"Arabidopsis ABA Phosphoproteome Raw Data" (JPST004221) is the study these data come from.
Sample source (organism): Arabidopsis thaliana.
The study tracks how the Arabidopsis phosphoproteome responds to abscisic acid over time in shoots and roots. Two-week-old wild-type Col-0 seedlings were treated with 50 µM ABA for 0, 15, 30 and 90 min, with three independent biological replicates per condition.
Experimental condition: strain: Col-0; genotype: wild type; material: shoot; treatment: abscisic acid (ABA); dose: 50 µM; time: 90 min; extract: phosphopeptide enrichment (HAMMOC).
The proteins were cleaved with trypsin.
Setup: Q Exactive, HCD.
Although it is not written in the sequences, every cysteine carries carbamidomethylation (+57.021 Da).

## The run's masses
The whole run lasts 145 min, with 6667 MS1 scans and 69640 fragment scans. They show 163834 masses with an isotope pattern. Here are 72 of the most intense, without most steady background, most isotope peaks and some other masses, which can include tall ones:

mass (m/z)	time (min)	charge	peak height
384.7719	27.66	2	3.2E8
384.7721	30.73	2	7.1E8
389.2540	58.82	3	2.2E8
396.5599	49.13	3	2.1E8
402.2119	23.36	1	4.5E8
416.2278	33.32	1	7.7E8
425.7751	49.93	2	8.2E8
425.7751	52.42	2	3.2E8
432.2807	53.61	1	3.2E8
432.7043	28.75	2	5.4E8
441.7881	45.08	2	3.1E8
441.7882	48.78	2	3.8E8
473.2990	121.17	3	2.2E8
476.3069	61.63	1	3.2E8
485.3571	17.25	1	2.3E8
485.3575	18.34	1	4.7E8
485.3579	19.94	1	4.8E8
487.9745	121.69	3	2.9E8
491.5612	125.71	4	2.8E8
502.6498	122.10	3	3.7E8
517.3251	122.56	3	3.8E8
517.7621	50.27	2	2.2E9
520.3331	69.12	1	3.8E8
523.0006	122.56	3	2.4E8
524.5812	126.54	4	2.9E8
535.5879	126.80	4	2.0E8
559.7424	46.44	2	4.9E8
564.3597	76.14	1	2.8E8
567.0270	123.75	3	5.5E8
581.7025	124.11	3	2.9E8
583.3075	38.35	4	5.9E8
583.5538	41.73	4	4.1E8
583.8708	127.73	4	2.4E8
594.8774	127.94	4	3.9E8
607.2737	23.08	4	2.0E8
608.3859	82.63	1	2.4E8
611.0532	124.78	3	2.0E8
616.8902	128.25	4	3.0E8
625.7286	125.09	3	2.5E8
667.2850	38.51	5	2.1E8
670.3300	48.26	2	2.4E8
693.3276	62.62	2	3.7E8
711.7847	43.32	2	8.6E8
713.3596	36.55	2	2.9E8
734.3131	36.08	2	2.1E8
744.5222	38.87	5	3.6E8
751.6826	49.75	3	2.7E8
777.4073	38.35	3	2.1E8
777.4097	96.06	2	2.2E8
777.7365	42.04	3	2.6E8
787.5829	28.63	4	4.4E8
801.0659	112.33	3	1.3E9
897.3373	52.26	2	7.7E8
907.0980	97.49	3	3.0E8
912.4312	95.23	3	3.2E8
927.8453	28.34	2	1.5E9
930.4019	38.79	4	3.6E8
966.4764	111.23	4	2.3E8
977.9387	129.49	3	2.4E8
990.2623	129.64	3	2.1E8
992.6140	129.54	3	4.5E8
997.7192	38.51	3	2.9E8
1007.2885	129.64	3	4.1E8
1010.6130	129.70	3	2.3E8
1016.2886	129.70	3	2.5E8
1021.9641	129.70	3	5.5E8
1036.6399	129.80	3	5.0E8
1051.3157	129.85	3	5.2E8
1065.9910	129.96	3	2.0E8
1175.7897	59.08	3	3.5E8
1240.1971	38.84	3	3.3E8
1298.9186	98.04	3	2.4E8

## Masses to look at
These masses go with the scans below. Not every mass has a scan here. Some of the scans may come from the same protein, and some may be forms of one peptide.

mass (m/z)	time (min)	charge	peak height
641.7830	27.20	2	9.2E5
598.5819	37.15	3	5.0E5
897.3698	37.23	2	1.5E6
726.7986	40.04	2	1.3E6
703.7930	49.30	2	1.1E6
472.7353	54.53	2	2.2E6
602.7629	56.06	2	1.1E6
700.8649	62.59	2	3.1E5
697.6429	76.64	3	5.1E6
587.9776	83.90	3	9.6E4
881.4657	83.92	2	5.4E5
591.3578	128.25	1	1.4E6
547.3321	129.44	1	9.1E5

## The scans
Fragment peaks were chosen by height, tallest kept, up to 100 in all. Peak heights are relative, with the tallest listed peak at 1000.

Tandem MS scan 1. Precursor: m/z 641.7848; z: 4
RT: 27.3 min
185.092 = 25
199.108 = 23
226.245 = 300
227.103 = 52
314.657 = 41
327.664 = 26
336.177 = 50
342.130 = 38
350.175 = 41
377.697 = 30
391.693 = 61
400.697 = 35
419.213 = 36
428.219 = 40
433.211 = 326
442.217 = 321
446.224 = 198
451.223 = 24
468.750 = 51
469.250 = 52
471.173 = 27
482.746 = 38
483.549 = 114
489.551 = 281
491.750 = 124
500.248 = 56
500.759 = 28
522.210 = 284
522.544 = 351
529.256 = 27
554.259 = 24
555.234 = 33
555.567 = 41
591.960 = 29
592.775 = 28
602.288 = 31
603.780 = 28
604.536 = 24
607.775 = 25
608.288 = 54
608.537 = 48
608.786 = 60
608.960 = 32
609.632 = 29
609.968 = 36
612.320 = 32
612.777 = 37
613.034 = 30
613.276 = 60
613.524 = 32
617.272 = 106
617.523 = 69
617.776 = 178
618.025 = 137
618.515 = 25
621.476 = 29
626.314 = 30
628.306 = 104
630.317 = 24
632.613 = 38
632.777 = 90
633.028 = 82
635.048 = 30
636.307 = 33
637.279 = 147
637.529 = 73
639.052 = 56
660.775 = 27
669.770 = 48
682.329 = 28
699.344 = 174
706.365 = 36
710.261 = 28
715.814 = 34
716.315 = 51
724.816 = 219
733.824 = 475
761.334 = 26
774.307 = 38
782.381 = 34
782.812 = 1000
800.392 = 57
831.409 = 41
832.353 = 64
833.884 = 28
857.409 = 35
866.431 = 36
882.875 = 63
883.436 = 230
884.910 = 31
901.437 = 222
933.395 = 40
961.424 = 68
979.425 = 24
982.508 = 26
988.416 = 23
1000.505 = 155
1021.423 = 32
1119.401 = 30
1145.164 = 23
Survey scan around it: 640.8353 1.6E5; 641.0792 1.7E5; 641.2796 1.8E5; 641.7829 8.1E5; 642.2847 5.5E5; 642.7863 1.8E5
Putative peptide: ERVDQATTVPEDESS(ph)EHKPSDK - possible; or ERVDQATTVPEDES(ph)SEHKPSDK - possible
Protein: Protein disulfide-isomerase 5-2 (PDIL5-2, Q94F09)
Peaks accounted for (first sequence): 446.224 y4 | 669.770 y11 2+ | 782.812 y13 2+ | 522.210 y13 3+ | 832.353 y14 2+ | 555.234 y14 3+ | 882.875 y15 2+ | 933.395 y16 2+ | 500.248 b4 | 628.306 b5 | 314.657 b5 2+ | 699.344 b6 | 350.175 b6 2+ | 800.392 b7 | 400.697 b7 2+ | 901.437 b8 | 451.223 b8 2+ | 1000.505 b9 | 500.759 b9 2+ | 428.219 y4-H2O | 733.824 y13-H3PO4 2+ | 833.884 y15-H3PO4 2+ | 782.381 b7-H2O | 391.693 b7-H2O 2+ | 883.436 b8-H2O | 442.217 b8-H2O 2+ | 491.750 b9-H2O 2+ | 637.279 precursor-H2O 4+ | 637.529 precursor-NH3 4+ | 185.092 int PS | 199.108 int PE-CO | 227.103 int PE | 342.130 int PED | 471.173 int PEDE | 522.544 y13 3+ iso1 | 555.567 y14 3+ iso1

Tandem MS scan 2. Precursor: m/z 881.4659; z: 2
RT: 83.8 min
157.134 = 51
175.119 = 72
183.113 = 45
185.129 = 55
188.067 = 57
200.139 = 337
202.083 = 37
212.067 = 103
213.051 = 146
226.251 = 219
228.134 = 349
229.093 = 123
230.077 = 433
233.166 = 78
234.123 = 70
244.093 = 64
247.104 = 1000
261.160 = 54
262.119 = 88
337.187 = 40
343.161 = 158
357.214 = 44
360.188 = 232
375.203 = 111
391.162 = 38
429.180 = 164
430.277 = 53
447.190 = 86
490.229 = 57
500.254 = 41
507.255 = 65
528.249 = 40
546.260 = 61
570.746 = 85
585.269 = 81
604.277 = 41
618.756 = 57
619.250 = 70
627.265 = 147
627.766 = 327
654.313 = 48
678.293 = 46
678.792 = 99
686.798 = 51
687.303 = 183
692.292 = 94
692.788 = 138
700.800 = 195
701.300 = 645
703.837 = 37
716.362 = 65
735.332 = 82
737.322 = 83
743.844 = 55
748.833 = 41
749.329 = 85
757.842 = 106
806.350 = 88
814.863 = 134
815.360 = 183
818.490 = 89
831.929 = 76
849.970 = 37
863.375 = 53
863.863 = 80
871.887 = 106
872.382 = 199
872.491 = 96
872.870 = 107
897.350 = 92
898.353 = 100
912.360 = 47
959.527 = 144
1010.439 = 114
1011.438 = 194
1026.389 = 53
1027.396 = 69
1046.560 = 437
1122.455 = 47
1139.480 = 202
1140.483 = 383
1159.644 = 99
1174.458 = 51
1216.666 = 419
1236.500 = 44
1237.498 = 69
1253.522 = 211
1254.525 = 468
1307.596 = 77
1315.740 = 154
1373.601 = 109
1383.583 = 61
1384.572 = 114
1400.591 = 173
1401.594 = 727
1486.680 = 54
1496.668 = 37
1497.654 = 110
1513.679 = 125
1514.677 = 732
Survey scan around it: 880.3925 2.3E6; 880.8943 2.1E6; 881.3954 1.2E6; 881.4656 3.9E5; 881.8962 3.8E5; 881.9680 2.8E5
Putative peptide: EGLM(ox)VGISSGANTVAAIR - probable
Protein: Bifunctional L-3-cyanoalanine synthase/cysteine synthase C1, mitochondrial (CYSC1, Q9S757)
Peaks accounted for: 175.119 y1 | 430.277 y4 | 872.491 y9 | 959.527 y10 | 1046.560 y11 | 1159.644 y12 | 1216.666 y13 | 1315.740 y14 | 447.190 b4 | 546.260 b5 | 716.362 b7 | 429.180 b4-H2O | 528.249 b5-H2O | 585.269 b6-H2O
Probable co-eluting peptide: NLDQEHCLENFLNN, 2+, precursor 880.39. Ions: 228.134 b2 | 247.104 y2 | 343.161 b3 | 360.188 y3 | 507.255 y4 | 737.322 b6 | 897.350 b7 | 1010.439 b8 | 1139.480 b9 | 1253.522 b10 | 1400.591 b11 | 1513.679 b12

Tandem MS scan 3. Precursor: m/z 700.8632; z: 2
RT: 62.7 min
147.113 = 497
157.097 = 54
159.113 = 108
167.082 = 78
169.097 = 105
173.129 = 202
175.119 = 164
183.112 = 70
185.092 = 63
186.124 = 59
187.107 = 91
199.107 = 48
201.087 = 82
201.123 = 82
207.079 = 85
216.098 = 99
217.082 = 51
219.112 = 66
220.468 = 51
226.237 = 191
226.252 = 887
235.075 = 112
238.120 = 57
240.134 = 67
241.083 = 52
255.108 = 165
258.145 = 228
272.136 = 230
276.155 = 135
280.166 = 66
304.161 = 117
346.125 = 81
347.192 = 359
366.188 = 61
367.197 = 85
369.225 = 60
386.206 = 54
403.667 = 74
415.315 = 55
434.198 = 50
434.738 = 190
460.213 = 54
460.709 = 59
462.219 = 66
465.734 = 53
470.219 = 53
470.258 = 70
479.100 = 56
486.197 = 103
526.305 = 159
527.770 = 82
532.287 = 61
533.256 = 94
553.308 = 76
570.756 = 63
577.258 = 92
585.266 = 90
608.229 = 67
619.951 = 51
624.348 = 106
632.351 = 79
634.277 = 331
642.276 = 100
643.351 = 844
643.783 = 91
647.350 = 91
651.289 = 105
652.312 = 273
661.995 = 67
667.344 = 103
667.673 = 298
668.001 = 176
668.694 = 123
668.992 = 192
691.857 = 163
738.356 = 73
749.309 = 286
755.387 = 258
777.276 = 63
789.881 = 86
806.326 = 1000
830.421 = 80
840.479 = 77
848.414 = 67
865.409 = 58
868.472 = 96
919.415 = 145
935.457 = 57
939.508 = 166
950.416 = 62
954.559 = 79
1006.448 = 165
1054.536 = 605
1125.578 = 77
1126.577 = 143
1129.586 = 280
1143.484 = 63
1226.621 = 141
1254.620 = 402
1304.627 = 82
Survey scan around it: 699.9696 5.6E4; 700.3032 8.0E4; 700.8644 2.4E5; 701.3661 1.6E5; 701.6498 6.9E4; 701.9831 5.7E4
Putative peptide: DRPAIAMIADAEK - confident
Protein: Bifunctional L-3-cyanoalanine synthase/cysteine synthase C1, mitochondrial (CYSC1, Q9S757)
Peaks accounted for: 147.113 y1 | 276.155 y2 | 347.192 y3 | 462.219 y4 | 533.256 y5 | 848.414 y8 | 1129.586 y11 | 643.351 y12 2+ | 272.136 b2 | 553.308 b5 | 624.348 b6 | 755.387 b7 | 868.472 b8 | 434.738 b8 2+ | 939.508 b9 | 470.258 b9 2+ | 1054.536 b10 | 527.770 b10 2+ | 1125.578 b11 | 1254.620 b12 | 258.145 y2-H2O | 255.108 b2-NH3 | 304.161 b6-NH3 2+ | 738.356 b7-NH3 | 840.479 a8 | 1226.621 a12 | 691.857 precursor-H2O 2+

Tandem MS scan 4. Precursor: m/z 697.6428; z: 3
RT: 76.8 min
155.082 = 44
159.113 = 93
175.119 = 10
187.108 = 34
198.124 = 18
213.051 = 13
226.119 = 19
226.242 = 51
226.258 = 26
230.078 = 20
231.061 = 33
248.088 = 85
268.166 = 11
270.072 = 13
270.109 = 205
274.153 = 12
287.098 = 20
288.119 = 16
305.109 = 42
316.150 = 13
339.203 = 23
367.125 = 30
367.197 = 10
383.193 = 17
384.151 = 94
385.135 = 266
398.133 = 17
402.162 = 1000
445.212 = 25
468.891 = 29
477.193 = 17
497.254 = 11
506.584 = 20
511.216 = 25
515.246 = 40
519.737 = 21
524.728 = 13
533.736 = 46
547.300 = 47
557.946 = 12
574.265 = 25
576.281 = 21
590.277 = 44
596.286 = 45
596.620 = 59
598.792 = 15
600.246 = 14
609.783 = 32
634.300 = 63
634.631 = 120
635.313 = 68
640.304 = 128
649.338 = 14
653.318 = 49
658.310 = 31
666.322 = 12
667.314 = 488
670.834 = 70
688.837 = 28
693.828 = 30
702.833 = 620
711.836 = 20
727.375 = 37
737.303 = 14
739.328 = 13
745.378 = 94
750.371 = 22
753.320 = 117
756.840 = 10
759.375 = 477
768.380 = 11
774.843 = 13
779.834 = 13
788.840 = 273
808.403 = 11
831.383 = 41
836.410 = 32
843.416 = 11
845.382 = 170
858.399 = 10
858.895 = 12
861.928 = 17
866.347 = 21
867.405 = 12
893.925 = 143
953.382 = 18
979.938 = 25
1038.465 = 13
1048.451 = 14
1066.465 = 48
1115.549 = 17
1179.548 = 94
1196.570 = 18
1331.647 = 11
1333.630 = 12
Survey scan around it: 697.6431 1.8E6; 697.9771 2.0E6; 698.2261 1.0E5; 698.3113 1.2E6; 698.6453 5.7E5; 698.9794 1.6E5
Putative peptide: FSATSLVS(ph)GIDFISFS(ph)PR - unlikely; or FSATSLVS(ph)GIDFIS(ph)FSPR - unlikely
Protein: ATPase GET3B (GET3B, A1L4Y1), if the peptide is right
Peaks accounted for (first sequence): 175.119 y1 | 1048.451 y8 | 524.728 y8 2+ | 609.783 y10 2+ | 693.828 y12-H3PO4 2+ | 750.371 y13-H3PO4 2+

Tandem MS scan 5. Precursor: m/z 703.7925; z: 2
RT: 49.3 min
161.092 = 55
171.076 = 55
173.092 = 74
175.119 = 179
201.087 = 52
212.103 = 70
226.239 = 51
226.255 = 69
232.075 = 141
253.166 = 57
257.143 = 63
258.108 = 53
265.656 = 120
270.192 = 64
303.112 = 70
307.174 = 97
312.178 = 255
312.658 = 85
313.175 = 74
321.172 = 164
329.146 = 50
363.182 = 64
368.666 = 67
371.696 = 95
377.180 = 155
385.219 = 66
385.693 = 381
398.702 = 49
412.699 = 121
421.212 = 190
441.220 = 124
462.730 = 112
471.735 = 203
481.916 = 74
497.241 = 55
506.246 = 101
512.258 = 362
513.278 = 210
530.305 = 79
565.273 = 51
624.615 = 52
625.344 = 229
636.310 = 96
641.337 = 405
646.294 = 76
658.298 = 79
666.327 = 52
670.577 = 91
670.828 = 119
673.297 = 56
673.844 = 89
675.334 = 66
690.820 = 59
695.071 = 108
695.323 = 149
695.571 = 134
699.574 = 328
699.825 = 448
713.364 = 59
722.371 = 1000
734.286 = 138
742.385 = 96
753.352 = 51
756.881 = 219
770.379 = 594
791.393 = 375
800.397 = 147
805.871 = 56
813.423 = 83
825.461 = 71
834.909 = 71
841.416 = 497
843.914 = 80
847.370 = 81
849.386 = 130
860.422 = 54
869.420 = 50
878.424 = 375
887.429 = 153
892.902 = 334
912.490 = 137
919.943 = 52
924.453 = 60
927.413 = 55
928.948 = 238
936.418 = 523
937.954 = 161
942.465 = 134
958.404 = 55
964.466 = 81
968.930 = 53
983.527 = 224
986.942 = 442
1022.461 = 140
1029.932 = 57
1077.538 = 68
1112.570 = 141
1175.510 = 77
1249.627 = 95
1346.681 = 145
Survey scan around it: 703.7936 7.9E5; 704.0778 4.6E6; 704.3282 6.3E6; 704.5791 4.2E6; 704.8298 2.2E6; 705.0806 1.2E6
Putative peptide: ACAEQIASS(ph)FSR - unlikely; or ACAEQIAS(ph)SFSR - unlikely; or ACAEQIASSFS(ph)R - unlikely
Protein: BTB/POZ domain-containing protein At5g48800 (At5g48800, Q9FKB6)
Peaks accounted for (first sequence): 175.119 y1 | 734.286 y6 | 847.370 y7 | 1175.510 y10 | 232.075 b2 | 303.112 b3 | 673.297 b6 | 565.273 y5-H3PO4 | 636.310 y6-H3PO4 | 958.404 y8-NH3 | 1077.538 y10-H3PO4

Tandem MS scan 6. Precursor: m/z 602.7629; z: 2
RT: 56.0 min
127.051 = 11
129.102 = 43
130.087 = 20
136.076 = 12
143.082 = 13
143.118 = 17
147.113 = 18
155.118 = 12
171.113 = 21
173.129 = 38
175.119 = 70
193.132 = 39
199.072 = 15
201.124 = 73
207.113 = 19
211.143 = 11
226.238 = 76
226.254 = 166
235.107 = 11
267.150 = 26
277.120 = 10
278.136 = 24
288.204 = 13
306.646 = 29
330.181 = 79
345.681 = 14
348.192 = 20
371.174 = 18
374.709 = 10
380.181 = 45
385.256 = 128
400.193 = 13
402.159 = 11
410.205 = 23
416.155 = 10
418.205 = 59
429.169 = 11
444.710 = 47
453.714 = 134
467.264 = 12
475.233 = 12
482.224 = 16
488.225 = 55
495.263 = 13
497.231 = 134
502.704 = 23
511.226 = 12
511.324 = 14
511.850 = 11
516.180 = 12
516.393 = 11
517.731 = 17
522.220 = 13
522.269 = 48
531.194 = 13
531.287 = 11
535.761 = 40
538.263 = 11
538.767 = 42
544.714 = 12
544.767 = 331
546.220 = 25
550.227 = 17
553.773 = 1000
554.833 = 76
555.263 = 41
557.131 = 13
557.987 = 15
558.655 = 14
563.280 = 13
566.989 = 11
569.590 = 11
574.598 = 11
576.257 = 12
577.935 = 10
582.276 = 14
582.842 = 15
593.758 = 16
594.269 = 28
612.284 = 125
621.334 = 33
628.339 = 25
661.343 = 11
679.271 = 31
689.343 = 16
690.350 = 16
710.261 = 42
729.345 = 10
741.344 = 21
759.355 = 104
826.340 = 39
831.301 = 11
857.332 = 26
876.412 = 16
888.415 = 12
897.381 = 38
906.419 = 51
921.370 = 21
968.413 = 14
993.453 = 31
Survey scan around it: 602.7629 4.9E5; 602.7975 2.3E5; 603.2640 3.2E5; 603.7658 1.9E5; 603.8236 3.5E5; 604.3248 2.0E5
Putative peptide: LSFFGHS(ph)SSR - possible; or LSFFGHSS(ph)SR - unlikely; or LSFFGHSSS(ph)R - unlikely
Protein: BTB/POZ domain-containing protein At5g48800 (At5g48800, Q9FKB6)
Peaks accounted for (first sequence): 175.119 y1 | 516.180 y4 | 710.261 y6 | 857.332 y7 | 429.169 y7 2+ | 502.704 y8 2+ | 546.220 y9 2+ | 201.124 b2 | 348.192 b3 | 495.263 b4 | 689.343 b6 | 418.205 y4-H3PO4 | 555.263 y5-H3PO4 | 278.136 y5-H3PO4 2+ | 612.284 y6-H3PO4 | 306.646 y6-H3PO4 2+ | 759.355 y7-H3PO4 | 380.181 y7-H3PO4 2+ | 906.419 y8-H3PO4 | 453.714 y8-H3PO4 2+ | 993.453 y9-H3PO4 | 497.231 y9-H3PO4 2+ | 330.181 b3-H2O | 173.129 a2 | 467.264 a4 | 661.343 a6 | 553.773 precursor-H3PO4 2+ | 593.758 precursor-H2O 2+ | 207.113 int SF-CO | 235.107 int SF

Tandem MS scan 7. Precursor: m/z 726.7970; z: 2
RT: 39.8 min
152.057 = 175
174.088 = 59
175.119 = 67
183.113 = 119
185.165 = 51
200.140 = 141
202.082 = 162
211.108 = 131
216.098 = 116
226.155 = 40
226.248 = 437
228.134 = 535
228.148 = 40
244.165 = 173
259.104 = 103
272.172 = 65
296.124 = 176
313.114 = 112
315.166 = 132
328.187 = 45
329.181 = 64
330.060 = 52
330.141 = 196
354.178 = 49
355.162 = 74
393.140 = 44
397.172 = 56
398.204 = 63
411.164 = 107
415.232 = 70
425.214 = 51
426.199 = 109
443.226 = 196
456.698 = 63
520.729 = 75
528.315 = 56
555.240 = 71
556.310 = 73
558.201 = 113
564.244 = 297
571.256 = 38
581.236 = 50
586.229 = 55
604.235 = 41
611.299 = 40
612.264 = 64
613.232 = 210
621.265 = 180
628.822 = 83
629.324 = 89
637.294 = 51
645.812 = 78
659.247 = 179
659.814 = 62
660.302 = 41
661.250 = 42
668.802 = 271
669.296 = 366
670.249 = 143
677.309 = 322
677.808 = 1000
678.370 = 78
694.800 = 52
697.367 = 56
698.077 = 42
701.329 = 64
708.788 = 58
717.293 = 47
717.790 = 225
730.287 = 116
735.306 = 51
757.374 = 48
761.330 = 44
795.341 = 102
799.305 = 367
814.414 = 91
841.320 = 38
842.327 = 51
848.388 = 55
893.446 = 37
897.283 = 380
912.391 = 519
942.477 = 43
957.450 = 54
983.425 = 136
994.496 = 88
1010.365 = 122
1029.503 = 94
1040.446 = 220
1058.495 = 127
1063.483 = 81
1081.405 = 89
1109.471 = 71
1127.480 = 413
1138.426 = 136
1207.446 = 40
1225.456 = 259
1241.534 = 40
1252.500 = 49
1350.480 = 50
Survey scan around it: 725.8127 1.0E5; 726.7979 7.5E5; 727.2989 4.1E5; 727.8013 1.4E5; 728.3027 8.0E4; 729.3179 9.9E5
Putative peptide: INSGALS(ph)ATM(ox)S(ph)PK - probable; or INSGALSAT(ph)M(ox)S(ph)PK - unlikely
Protein: BTB/POZ domain-containing protein At5g48800 (At5g48800, Q9FKB6)
Peaks accounted for (first sequence): 244.165 y2 | 411.164 y3 | 558.201 y4 | 659.247 y5 | 730.287 y6 | 897.283 y7 | 1010.365 y8 | 1081.405 y9 | 1138.426 y10 | 1225.456 y11 | 613.232 y11 2+ | 670.249 y12 2+ | 228.134 b2 | 315.166 b3 | 443.226 b5 | 556.310 b6 | 226.155 y2-H2O | 799.305 y7-H3PO4 | 912.391 y8-H3PO4 | 456.698 y8-H3PO4 2+ | 983.425 y9-H3PO4 | 1040.446 y10-H3PO4 | 520.729 y10-H3PO4 2+ | 1127.480 y11-H3PO4 | 1207.446 y11-H2O | 564.244 y11-H3PO4 2+ | 581.236 y11-CH4SO 2+ | 1241.534 y12-H3PO4 | 621.265 y12-H3PO4 2+ | 661.250 y12-H2O 2+ | 211.108 b2-NH3 | 354.178 b4-H2O | 355.162 b4-NH3 | 425.214 b5-H2O | 426.199 b5-NH3 | 200.140 a2 | 415.232 a5 | 528.315 a6 | 677.808 precursor-H3PO4 2+ | 694.800 precursor-CH4SO 2+ | 717.790 precursor-H2O 2+ | 174.088 int NS-CO | 202.082 int NS | 216.098 int SGA | 259.104 int NSG | 329.181 int SGAL | 330.141 int NSGA

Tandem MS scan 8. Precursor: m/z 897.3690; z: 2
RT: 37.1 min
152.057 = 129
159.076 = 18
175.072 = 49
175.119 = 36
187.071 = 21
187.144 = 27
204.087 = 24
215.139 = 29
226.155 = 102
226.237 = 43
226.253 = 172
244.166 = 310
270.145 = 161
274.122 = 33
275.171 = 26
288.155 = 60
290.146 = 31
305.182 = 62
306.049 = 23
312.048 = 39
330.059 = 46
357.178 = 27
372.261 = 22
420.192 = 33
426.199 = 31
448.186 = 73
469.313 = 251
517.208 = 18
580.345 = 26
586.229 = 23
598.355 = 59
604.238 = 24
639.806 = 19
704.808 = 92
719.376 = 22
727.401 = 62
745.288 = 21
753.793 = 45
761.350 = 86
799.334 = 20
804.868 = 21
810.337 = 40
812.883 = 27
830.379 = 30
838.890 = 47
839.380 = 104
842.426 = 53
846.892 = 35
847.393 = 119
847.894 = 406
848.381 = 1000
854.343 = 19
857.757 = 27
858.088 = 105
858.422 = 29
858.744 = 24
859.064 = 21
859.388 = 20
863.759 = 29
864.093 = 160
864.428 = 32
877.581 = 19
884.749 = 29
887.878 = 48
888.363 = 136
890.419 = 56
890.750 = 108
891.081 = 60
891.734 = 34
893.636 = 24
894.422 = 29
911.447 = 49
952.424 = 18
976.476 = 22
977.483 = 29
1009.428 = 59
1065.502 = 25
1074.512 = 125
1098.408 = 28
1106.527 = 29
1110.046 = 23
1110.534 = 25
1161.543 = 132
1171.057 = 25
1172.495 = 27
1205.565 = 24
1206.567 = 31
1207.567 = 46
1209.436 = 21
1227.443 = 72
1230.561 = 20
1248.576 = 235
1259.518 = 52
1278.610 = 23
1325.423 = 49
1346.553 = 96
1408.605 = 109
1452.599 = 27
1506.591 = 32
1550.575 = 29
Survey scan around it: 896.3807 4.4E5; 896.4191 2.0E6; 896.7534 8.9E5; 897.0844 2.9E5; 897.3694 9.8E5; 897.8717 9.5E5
Putative peptide: SSLCSSYS(ph)DEEPKPK - confident
Protein: BTB/POZ domain-containing protein At5g48800 (At5g48800, Q9FKB6)
Peaks accounted for: 244.166 y2 | 372.261 y3 | 469.313 y4 | 598.355 y5 | 727.401 y6 | 842.426 y7 | 1009.428 y8 | 1172.495 y9 | 1259.518 y10 | 1346.553 y11 | 1506.591 y12 | 753.793 y12 2+ | 810.337 y13 2+ | 175.072 b2 | 288.155 b3 | 448.186 b4 | 1325.423 b11 | 1550.575 b13 | 226.155 y2-H2O | 580.345 y5-H2O | 911.447 y8-H3PO4 | 1074.512 y9-H3PO4 | 1161.543 y10-H3PO4 | 1248.576 y11-H3PO4 | 1408.605 y12-H3PO4 | 704.808 y12-H3PO4 2+ | 745.288 y12-NH3 2+ | 761.350 y13-H3PO4 2+ | 804.868 y14-H3PO4 2+ | 270.145 b3-H2O | 517.208 b5-H2O | 604.238 b6-H2O | 854.343 b8-H3PO4 | 1098.408 b10-H3PO4 | 1227.443 b11-H3PO4 | 1452.599 b13-H3PO4 | 420.192 a4 | 848.381 precursor-H3PO4 2+ | 888.363 precursor-H2O 2+ | 274.122 int LC

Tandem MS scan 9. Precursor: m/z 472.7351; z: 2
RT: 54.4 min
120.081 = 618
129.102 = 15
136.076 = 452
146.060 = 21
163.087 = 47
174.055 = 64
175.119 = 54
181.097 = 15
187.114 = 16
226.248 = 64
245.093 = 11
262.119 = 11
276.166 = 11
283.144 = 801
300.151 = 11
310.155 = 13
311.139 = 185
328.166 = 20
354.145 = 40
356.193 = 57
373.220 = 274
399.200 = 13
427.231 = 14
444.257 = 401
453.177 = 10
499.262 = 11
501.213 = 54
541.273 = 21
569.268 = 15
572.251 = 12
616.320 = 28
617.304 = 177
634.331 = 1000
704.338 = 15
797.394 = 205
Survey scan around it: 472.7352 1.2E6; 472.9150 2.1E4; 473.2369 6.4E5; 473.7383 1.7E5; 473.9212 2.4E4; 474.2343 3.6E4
Putative peptide: unidentified

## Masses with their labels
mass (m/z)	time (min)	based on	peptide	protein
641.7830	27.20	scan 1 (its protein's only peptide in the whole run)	ERVDQATTVPEDESS(ph)EHKPSDK (site uncertain)	PDIL5-2 (rests on one peptide)
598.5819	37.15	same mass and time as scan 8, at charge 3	SSLCSSYS(ph)DEEPKPK	At5g48800
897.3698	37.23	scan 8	SSLCSSYS(ph)DEEPKPK	At5g48800
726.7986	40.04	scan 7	INSGALS(ph)ATM(ox)S(ph)PK (site uncertain)	At5g48800
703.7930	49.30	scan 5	ACAEQIASS(ph)FSR (site uncertain)	At5g48800
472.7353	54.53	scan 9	unknown	-
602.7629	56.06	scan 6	LSFFGHS(ph)SSR (site uncertain)	At5g48800
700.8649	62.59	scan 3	DRPAIAMIADAEK	CYSC1
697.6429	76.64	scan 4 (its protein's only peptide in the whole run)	FSATSLVS(ph)GIDFISFS(ph)PR (only a guess)	GET3B, if the peptide is right (rests on one peptide)
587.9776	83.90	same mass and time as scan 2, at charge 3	EGLM(ox)VGISSGANTVAAIR	CYSC1
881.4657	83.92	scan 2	EGLM(ox)VGISSGANTVAAIR	CYSC1
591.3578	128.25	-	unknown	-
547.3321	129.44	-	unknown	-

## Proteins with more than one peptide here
- Scans 2 and 3: 2 peptides of Bifunctional L-3-cyanoalanine synthase/cysteine synthase C1, mitochondrial (CYSC1, Q9S757). These scans cover residues 91-103 and 306-323 of its 368 residues.
- Scans 5, 6, 7 and 8: 4 peptides of BTB/POZ domain-containing protein At5g48800 (At5g48800, Q9FKB6). These scans cover residues 185-196, 487-501, 510-522 and 579-588 of its 614 residues.